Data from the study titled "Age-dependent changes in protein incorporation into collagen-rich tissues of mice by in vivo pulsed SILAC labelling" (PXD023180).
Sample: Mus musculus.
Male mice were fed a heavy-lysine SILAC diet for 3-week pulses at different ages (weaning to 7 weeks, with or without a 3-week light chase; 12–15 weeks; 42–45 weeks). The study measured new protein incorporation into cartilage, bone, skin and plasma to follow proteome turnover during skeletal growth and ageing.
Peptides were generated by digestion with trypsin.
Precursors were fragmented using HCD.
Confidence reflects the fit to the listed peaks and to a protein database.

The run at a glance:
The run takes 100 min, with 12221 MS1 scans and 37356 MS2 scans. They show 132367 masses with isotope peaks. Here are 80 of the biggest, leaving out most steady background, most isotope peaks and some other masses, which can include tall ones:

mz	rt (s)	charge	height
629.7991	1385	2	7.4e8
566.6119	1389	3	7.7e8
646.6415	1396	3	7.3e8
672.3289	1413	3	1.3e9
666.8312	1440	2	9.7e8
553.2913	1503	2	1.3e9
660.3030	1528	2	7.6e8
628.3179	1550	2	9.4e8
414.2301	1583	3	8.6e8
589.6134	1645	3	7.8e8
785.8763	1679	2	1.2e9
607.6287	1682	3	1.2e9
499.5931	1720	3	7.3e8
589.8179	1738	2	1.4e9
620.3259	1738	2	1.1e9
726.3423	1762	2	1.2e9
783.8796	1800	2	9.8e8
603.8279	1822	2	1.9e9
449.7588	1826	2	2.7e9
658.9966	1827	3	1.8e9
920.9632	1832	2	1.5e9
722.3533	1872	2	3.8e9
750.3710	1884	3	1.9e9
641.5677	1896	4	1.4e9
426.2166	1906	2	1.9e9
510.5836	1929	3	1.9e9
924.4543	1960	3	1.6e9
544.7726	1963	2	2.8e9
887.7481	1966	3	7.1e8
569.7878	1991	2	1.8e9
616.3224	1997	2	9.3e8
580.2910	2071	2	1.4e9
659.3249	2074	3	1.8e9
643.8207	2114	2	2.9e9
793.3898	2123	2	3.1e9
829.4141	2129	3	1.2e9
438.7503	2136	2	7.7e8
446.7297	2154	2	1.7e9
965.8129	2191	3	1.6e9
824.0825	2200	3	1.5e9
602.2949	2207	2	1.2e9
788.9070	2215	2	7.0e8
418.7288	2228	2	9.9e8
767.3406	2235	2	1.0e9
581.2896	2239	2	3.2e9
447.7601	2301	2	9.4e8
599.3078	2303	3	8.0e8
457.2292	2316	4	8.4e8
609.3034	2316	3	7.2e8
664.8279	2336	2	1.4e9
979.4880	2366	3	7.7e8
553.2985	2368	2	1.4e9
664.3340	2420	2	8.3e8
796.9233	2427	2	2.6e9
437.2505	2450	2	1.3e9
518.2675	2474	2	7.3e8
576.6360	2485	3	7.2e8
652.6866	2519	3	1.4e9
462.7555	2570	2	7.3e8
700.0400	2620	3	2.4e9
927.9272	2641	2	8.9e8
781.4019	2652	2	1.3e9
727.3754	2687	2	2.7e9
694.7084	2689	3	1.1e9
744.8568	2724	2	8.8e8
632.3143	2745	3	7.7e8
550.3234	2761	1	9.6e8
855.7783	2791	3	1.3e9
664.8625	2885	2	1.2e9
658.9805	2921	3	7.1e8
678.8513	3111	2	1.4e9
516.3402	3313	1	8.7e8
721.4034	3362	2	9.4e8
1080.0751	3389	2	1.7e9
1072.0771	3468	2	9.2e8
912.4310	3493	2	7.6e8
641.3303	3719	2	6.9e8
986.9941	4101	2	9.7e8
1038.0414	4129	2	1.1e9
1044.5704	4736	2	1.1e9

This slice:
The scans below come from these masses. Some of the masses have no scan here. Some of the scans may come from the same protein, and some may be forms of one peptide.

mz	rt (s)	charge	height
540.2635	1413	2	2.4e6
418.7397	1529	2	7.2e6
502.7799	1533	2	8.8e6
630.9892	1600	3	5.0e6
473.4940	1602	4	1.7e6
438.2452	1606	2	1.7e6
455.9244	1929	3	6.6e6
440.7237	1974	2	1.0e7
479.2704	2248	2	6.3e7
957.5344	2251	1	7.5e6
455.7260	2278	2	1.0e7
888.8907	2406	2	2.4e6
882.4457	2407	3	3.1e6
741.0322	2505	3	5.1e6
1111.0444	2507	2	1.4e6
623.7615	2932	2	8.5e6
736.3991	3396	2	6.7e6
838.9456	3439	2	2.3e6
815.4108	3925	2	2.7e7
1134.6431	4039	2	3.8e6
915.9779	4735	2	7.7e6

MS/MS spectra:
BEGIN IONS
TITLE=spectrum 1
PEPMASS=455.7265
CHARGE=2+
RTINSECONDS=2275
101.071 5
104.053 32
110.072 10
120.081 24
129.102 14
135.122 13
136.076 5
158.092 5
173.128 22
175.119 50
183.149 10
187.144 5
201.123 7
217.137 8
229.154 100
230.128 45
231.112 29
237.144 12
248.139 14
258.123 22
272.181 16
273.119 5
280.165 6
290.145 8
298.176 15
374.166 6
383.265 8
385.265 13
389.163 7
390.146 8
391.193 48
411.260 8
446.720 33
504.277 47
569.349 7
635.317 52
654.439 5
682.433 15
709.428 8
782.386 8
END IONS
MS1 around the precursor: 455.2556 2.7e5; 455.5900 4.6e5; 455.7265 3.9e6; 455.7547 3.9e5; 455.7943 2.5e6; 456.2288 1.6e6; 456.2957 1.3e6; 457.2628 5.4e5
Fragment annotation: y1 +R at 175.119; y2 +D at 290.145; y3 +T at 391.193; y4 +L at 504.277; y5 +M at 635.317; y6 +F at 782.386; y1-NH3 at 158.092; y2-NH3 at 273.119; y3-NH3 at 374.166; b2-H2O at 258.123; b3-H2O at 389.163; b3-NH3 at 390.146; a1 at 101.071; a2 at 248.139; parent-H2O^2 at 446.720; imm. M at 104.053; imm. F at 120.081
Peptide: QFMLTDR (confidence 99%)

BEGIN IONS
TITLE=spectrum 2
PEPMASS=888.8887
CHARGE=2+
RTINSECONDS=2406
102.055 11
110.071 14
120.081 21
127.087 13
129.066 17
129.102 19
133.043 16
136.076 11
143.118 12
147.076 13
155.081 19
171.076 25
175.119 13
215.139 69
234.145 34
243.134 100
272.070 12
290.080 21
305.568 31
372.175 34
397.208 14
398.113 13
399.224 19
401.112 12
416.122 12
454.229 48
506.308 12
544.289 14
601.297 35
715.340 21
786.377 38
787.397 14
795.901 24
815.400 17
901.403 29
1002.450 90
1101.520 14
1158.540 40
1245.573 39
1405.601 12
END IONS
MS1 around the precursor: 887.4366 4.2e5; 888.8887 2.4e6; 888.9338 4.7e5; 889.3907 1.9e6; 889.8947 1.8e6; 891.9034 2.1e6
Fragment annotation: y2 +SK at 234.145; y3 +Y at 397.208; y4 +G at 454.229; y5 +F at 601.297; y6 +N at 715.340; y7 +A at 786.377; y8 +D at 901.403; y9 +T at 1002.450; y10 +V at 1101.520; y11 +G at 1158.540; y12 +S at 1245.573; y13 +C(cam) at 1405.601; b2 +LE at 243.134; b3 +E at 372.175; y1-H2O at 129.102; a2 at 215.139; int. EC(cam)-H2O at 272.070; int. EC(cam) at 290.080; imm. E at 102.055; imm. F at 120.081; imm. C(cam) at 133.043; imm. Y at 136.076
Peptide: LEEC(cam)SGVTDANFGYSK (confidence 99%)

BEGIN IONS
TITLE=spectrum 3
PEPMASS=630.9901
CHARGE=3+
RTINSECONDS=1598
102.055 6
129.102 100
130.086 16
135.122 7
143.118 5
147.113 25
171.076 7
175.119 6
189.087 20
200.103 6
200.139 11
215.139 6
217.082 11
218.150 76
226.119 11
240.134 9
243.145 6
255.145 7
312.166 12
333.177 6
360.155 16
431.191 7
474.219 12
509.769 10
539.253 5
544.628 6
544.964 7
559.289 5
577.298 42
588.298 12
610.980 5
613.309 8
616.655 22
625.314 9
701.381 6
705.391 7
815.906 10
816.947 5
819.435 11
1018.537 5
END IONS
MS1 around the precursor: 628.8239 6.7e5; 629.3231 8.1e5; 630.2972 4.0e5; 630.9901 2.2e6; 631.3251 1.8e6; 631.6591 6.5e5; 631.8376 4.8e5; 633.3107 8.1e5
Fragment annotation: y1 +K at 147.113; y2 +A at 218.150; y3 +D at 333.177; y5 +PF at 577.298; y6 +K at 705.391; y7 +N at 819.435; y9 +AQ at 1018.537; y9^2 at 509.769; b2 +SE at 217.082; b4 +KE at 474.219; y1-H2O at 129.102; y1-NH3 at 130.086; y2-H2O at 200.139; y5-H2O at 559.289; a2 at 189.087; parent-NH3^3 at 625.314; int. AQ at 200.103; int. NK at 243.145; int. PFD at 360.155; int. PFDA at 431.191; imm. E at 102.055
Peptide: SEKER(cit)IEAQNKPFDAK (confidence 90%)

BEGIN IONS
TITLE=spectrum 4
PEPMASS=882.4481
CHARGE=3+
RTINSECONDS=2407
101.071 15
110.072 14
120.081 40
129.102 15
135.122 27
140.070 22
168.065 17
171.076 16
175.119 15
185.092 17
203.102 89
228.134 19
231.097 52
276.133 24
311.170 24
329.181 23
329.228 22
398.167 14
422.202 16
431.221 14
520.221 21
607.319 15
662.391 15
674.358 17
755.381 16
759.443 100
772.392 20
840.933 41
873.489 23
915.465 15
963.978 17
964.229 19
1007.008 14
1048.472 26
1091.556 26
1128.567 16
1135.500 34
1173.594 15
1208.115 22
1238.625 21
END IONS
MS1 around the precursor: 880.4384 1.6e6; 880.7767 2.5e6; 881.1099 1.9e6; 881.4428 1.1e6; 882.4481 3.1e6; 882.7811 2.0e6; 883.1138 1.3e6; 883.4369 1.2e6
Fragment annotation: y3 +YDK(+6) at 431.221; y5 +PK(+6) at 662.391; y6 +P at 759.443; y7 +N at 873.489; y9 +SM at 1091.556; y10 +F at 1238.625; y15^2 at 915.465; y22^2 at 1208.115; b2 +TE at 231.097; y1-H2O at 135.122; y17-NH3^2 at 1007.008; b5-H2O at 398.167; a2 at 203.102; int. QV at 228.134; int. GATV at 329.181; int. PPK(+6) at 329.228; int. PPK(+6)YD at 607.319; imm. Q at 101.071; imm. F at 120.081
Peptide: TEGGATVTVK(+6)DDQVFSMNPPK(+6)YDK(+6) (confidence 90%)

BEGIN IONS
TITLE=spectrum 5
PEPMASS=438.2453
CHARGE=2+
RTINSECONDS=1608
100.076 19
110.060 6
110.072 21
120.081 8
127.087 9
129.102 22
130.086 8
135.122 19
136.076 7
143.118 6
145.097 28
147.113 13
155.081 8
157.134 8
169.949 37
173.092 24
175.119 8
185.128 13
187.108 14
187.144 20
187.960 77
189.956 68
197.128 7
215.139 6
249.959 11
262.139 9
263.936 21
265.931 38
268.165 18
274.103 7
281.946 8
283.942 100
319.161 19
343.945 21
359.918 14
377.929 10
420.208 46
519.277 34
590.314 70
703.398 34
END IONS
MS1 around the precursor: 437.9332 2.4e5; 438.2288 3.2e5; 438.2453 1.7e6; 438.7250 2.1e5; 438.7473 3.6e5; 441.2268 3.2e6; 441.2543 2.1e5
Fragment annotation: y1 +K at 147.113; y2 +D at 262.139; y3 +G at 319.161; y4 +T at 420.208; y5 +V at 519.277; y6 +A at 590.314; y7 +I at 703.398; b2 +AT at 173.092; y1-H2O at 129.102; y1-NH3 at 130.086; b2-H2O at 155.081; b3-H2O at 268.165; a2 at 145.097; int. TGD at 274.103
Peptide: ATIAVTGDK (confidence 99%)

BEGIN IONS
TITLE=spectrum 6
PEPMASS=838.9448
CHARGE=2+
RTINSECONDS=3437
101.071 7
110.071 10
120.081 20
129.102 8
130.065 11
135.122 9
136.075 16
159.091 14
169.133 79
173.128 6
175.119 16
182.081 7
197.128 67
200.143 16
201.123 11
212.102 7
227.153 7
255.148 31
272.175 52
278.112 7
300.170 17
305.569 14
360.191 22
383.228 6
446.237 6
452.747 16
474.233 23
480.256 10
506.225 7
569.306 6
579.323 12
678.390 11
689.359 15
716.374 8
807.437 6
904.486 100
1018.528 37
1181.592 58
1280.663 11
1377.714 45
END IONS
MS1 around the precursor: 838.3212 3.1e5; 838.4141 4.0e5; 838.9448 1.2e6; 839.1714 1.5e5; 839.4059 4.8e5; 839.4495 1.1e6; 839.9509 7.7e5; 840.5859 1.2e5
Fragment annotation: y1 +R at 175.119; y4 +AAY at 480.256; y5 +V at 579.323; y6 +V at 678.390; y7 +E at 807.437; y8 +P at 904.486; y8^2 at 452.747; y9 +N at 1018.528; y10 +Y at 1181.592; y11 +V at 1280.663; y12 +P at 1377.714; y12^2 at 689.359; b2 +WL at 300.170; a2 at 272.175; int. PV-CO at 169.133; int. PV at 197.128; int. NP at 212.102; int. YN at 278.112; int. PVY at 360.191; int. PVYN at 474.233; imm. Y at 136.075; imm. W at 159.091
Peptide: WLPVYNPEVVAAYR (confidence 99%)

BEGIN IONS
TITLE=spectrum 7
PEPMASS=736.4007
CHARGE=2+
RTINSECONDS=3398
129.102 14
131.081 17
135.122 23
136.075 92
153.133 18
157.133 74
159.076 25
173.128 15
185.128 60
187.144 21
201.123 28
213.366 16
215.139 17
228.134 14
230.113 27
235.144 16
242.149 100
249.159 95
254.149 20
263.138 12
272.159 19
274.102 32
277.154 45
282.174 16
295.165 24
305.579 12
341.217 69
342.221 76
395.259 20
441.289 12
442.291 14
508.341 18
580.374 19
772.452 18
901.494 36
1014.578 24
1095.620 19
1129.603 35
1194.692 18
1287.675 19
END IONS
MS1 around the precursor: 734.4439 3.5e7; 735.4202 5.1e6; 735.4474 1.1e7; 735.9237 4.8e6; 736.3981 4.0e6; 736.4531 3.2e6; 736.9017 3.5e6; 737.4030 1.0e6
Fragment annotation: y1 +K(+6) at 153.133; y2 +E at 282.174; y3 +L at 395.259; y4 +L at 508.341; y6 +TY at 772.452; y7 +E at 901.494; y8 +I at 1014.578; y9 +D at 1129.603; y11 +SA at 1287.675; b2 +LA at 185.128; b3 +S at 272.159; y1-H2O at 135.122; b3-H2O at 254.149; a2 at 157.133; int. ASA at 230.113; int. SAD at 274.102; imm. Y at 136.075
Peptide: LASADIETYLLEK(+6) (confidence 99%)

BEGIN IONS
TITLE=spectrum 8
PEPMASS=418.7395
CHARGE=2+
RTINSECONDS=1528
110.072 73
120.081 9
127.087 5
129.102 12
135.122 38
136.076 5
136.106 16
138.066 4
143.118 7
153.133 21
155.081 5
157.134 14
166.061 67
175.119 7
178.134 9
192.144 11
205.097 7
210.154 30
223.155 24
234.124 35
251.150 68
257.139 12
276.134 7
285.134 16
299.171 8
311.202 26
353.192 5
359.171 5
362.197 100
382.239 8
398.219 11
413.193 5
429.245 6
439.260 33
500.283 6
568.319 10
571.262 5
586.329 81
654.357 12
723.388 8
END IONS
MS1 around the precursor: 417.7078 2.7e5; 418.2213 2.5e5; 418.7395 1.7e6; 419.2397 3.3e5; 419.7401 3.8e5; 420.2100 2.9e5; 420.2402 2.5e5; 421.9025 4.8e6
Fragment annotation: y1 +K(+6) at 153.133; y2 +G at 210.154; y3 +T at 311.202; y4 +A at 382.239; y5 +G at 439.260; y6 +F at 586.329; y7 +H at 723.388; y7^2 at 362.197; b2 +IH at 251.150; b3 +F at 398.219; y1-H2O at 135.122; y1-NH3 at 136.106; y2-H2O at 192.144; y6-H2O at 568.319; y7-H2O^2 at 353.192; a2 at 223.155; int. FG at 205.097; int. HF-CO at 257.139; int. FGA at 276.134; int. HF at 285.134; int. HFGA at 413.193; imm. H at 110.072; imm. F at 120.081
Peptide: IHFGATGK(+6) (confidence 99%)

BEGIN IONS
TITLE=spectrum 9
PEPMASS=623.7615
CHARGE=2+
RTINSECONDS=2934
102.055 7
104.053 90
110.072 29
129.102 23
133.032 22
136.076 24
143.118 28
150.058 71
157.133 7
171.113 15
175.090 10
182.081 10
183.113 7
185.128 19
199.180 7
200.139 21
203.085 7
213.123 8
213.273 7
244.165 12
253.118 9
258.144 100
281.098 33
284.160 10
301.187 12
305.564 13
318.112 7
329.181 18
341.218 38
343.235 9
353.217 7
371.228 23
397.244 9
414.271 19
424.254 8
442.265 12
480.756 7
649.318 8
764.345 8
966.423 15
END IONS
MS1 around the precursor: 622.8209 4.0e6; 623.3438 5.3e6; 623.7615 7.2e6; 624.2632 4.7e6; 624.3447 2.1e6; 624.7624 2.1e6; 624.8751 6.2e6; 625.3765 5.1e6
Fragment annotation: y1 +M at 150.058; y2 +M at 281.098; b5 at 649.318; b6 +D at 764.345; b8 +MA at 966.423; int. DMA at 318.112; int. KIE-H2O at 353.217; int. KIE at 371.228; imm. E at 102.055; imm. M at 104.053; imm. Y at 136.076
Peptide: YDKIEDMAMM (confidence 80%); or none of these (confidence 20%)

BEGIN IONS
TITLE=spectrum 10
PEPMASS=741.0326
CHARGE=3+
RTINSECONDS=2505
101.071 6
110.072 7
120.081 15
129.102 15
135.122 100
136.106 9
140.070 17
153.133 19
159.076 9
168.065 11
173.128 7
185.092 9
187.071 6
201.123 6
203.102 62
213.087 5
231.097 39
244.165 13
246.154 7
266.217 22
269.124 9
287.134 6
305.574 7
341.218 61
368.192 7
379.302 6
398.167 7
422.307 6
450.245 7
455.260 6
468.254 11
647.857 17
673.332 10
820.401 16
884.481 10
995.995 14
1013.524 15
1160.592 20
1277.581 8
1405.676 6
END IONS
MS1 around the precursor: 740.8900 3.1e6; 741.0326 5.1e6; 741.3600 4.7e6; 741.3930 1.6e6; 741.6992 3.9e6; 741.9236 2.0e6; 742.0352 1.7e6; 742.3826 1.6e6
Fragment annotation: y2 +PK at 244.165; y3 +P at 341.218; y4 +N at 455.260; y6 +SM at 673.332; y7 +F at 820.401; y11 at 1277.581; y12 +K at 1405.676; y19^2 at 995.995; b2 +TE at 231.097; y1-H2O at 129.102; b2-H2O at 213.087; b5-H2O at 398.167; a2 at 203.102; int. EG-CO at 159.076; int. TV-CO at 173.128; int. EG at 187.071; int. TV at 201.123; int. GGAT at 287.134; imm. Q at 101.071; imm. F at 120.081
Peptide: TEGGATVTVKDDQVFSMNPPK (confidence 90%)

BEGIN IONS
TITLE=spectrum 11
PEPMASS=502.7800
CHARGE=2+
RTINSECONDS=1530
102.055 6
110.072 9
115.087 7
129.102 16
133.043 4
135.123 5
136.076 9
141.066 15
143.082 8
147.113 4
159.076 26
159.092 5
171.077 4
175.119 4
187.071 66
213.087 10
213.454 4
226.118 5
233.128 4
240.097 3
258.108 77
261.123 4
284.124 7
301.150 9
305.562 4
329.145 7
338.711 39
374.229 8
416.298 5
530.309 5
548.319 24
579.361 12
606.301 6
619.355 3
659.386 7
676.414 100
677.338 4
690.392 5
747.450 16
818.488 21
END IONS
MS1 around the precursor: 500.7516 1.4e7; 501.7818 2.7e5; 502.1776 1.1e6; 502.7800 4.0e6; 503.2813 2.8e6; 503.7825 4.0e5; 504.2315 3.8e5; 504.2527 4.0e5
Fragment annotation: y1 +K at 147.113; y3 +LR at 416.298; y4 +Y at 579.361; y5 +P at 676.414; y5^2 at 338.711; y6 +A at 747.450; y6^2 at 374.229; y7 +A at 818.488; b2 +GE at 187.071; b3 +A at 258.108; b4 +A at 329.145; y1-H2O at 129.102; y5-NH3 at 659.386; b3-H2O at 240.097; a2 at 159.076; a4 at 301.150; int. AA-CO at 115.087; int. AA at 143.082; int. PY-CO at 233.128; int. PY at 261.123; int. PYLR at 530.309; imm. E at 102.055; imm. Y at 136.076
Peptide: GEAAPYLRK (confidence 99%)

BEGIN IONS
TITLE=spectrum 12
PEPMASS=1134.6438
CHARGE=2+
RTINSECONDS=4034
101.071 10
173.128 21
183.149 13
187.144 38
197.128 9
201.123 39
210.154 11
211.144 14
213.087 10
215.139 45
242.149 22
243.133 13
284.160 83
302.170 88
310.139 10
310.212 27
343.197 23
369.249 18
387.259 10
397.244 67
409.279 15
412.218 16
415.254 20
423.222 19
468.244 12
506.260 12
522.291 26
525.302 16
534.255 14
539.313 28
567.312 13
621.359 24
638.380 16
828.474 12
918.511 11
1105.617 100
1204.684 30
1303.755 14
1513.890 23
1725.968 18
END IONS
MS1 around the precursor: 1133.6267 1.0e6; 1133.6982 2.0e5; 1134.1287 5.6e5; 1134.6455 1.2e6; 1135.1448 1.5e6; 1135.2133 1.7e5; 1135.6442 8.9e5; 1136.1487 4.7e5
Fragment annotation: y2 +GK(+6) at 210.154; y5 +SLE at 539.313; y6 +V at 638.380; y11 at 1105.617; y12 +V at 1204.684; y13 +V at 1303.755; y15 +PI at 1513.890; y17 +PD at 1725.968; b2 +SL at 201.123; b3 +T at 302.170; b4 +I at 415.254; y6-NH3 at 621.359; y18-H2O^2 at 918.511; b3-H2O at 284.160; b4-H2O at 397.244; b5-H2O at 525.302; a2 at 173.128; a4 at 387.259; int. PI-CO at 183.149; int. LT-CO at 187.144; int. VP at 197.128; int. PI at 211.144; int. PD at 213.087; int. LT at 215.139; int. IQ at 242.149; int. LE at 243.133; int. PDP at 310.139; int. PIV at 310.212; int. TIQ at 343.197; int. PIVV at 409.279; int. PDPI at 423.222; int. PGDVV at 468.244; int. PDPIV at 522.291; int. PGDVVV at 567.312; imm. Q at 101.071
Peptide: SLTIQPDPIVVPGDVVVSLEGK(+6) (confidence 99%)

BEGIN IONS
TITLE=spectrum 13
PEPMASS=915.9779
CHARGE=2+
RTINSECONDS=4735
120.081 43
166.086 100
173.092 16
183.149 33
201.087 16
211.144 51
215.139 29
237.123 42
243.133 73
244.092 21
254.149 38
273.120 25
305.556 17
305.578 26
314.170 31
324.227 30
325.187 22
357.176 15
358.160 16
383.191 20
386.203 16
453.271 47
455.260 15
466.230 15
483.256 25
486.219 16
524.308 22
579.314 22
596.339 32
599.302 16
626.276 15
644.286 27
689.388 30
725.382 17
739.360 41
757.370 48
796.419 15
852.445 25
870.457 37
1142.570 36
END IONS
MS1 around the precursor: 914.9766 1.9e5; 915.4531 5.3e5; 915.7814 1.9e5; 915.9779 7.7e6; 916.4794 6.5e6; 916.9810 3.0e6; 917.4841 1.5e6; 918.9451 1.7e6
Fragment annotation: y1 +F at 166.086; y2 +A at 237.123; y6 at 689.388; b6 at 644.286; b7 +I at 757.370; b8 +I at 870.457; b11 +SAN at 1142.570; b3-H2O at 254.149; b4-H2O at 383.191; b6-H2O at 626.276; b7-H2O at 739.360; b8-H2O at 852.445; int. EA-CO at 173.092; int. PL-CO at 183.149; int. EA at 201.087; int. PL at 211.144; int. TL at 215.139; int. LE at 243.133; int. DQ at 244.092; int. SAN at 273.120; int. LEA at 314.170; int. PLL at 324.227; int. NPL at 325.187; int. DQI at 357.176; int. LED at 358.160; int. ISAN at 386.203; int. PLLE at 453.271; int. LEDQ at 486.219; int. PLLEA at 524.308; imm. F at 120.081
Peptide: GTLEDQIISANPLLEAF (confidence 90%)

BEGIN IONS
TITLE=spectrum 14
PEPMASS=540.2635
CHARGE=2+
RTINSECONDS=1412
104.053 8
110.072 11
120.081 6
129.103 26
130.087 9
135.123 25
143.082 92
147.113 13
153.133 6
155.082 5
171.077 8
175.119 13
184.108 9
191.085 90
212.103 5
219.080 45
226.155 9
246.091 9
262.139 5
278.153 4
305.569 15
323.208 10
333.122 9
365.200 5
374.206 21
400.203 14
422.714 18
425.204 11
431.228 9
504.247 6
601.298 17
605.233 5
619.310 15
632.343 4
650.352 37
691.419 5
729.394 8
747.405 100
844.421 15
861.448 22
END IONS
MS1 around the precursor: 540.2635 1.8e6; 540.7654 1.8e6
Fragment annotation: y1 +K at 147.113; y2 +D at 262.139; y3 +Y at 425.204; y5 +PK at 650.352; y6 +P at 747.405; y6^2 at 374.206; y7 +N at 861.448; y7^2 at 431.228; b2 +SM at 219.080; b3 +N at 333.122; y1-H2O at 129.103; y1-NH3 at 130.087; y5-H2O at 632.343; y6-H2O at 729.394; y6-H2O^2 at 365.200; y7-NH3 at 844.421; y7-NH3^2 at 422.714; a2 at 191.085; int. NP-CO at 184.108; int. NP at 212.103; int. PK at 226.155; int. MN at 246.091; int. PPK at 323.208; int. PKYD at 504.247; int. PPKYD at 601.298; imm. M at 104.053
Peptide: SMNPPKYDK (confidence 99%)

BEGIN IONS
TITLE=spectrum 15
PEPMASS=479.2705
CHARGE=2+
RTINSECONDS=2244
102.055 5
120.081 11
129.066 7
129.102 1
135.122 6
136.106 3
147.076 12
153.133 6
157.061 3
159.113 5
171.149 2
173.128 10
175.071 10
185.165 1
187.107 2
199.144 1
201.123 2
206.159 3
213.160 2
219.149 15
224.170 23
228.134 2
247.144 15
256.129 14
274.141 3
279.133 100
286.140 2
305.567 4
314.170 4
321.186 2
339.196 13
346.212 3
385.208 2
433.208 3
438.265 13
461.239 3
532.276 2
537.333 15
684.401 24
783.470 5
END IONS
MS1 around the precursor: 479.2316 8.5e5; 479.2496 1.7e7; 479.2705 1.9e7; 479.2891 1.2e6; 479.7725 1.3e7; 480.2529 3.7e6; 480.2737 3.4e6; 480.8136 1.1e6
Fragment annotation: y1 +K(+6) at 153.133; y2 +A at 224.170; y3 +D at 339.196; y4 +V at 438.265; y5 +V at 537.333; y6 +F at 684.401; y7 +V at 783.470; b2 +SS at 175.071; b3 +V at 274.141; y1-H2O at 135.122; y1-NH3 at 136.106; y2-H2O at 206.159; y3-H2O at 321.186; b2-H2O at 157.061; b3-H2O at 256.129; a2 at 147.076; int. SV-CO at 159.113; int. VV-CO at 171.149; int. SV at 187.107; int. VV at 199.144; int. VF-CO at 219.149; int. VF at 247.144; int. VDA at 286.140; int. VVD at 314.170; int. VFV at 346.212; int. VVDA at 385.208; int. FVVD at 461.239; imm. F at 120.081
Peptide: SSVFVVDAK(+6) (confidence 99%)

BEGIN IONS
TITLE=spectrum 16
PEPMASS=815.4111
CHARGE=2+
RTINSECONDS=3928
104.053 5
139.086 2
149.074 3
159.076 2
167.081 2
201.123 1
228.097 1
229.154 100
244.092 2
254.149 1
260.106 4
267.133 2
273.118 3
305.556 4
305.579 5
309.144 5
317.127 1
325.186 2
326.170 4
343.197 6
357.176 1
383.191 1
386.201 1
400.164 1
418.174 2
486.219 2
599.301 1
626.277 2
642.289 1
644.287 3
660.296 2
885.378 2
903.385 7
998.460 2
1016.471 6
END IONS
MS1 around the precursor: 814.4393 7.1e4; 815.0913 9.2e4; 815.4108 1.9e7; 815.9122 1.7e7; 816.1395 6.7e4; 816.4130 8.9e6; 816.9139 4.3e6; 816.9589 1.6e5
Fragment annotation: y2 +PL at 229.154; y3 +N at 343.197; b2 +MQ at 260.106; b3 +G at 317.127; b4 +T at 418.174; b6 +LE at 660.296; b8 +DQ at 903.385; b9 +I at 1016.471; y3-H2O at 325.186; y3-NH3 at 326.170; b4-H2O at 400.164; b6-H2O at 642.289; b8-H2O at 885.378; b9-H2O at 998.460; int. GT at 159.076; int. IS at 201.123; int. DQ at 244.092; int. SAN at 273.118; int. DQI at 357.176; int. ISAN at 386.201; int. LEDQ at 486.219; imm. M at 104.053
Peptide: MQGTLEDQIISANPL (confidence 99%)

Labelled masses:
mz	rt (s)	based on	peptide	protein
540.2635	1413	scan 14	SMNPPKYDK	Myh4
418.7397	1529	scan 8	IHFGATGK(+6)	Myh4 (or a close relative)
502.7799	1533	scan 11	GEAAPYLRK	Myh4 (or a close relative)
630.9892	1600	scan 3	SEKER(cit)IEAQNKPFDAK	Myh4 (or a close relative)
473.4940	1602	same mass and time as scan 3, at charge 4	SEKER(cit)IEAQNKPFDAK	Myh4 (or a close relative)
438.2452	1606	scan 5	ATIAVTGDK	Myh4 (or a close relative)
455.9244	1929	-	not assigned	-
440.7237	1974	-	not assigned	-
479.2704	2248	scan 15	SSVFVVDAK(+6)	Myh4 (or a close relative)
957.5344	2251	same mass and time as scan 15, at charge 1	SSVFVVDAK(+6)	Myh4 (or a close relative)
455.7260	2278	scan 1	QFMLTDR	Myh4 (or a close relative)
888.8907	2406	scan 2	LEEC(cam)SGVTDANFGYSK	Atp1b3
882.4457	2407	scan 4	TEGGATVTVK(+6)DDQVFSMNPPK(+6)YDK(+6)	Myh4
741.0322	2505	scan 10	TEGGATVTVKDDQVFSMNPPK	Myh4
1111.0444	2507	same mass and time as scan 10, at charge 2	TEGGATVTVKDDQVFSMNPPK	Myh4
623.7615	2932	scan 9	YDKIEDMAMM (uncertain)	Myh4 (or a close relative), if the peptide is right
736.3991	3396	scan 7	LASADIETYLLEK(+6)	Myh4 (or a close relative)
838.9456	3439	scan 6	WLPVYNPEVVAAYR	Myh4 (or a close relative)
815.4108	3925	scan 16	MQGTLEDQIISANPL	Myh4 (or a close relative)
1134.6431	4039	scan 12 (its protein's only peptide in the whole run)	SLTIQPDPIVVPGDVVVSLEGK(+6)	Gm2a (rests on one peptide)
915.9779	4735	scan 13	GTLEDQIISANPLLEAF	Myh4 (or a close relative)

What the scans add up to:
- Scans 1, 3, 4, 5, 6, 7, 8, 10, 11, 13, 14, 15 and 16: 13 peptides of Myosin-4 (Myh4, Q5SX39). These scans cover residues 11-44, 64-87, 131-144, 164-170, 197-205, 215-233 and 253-273 of its 1939 residues. 10 of the peptides could also come from a close relative. Scan 9 may belong here too.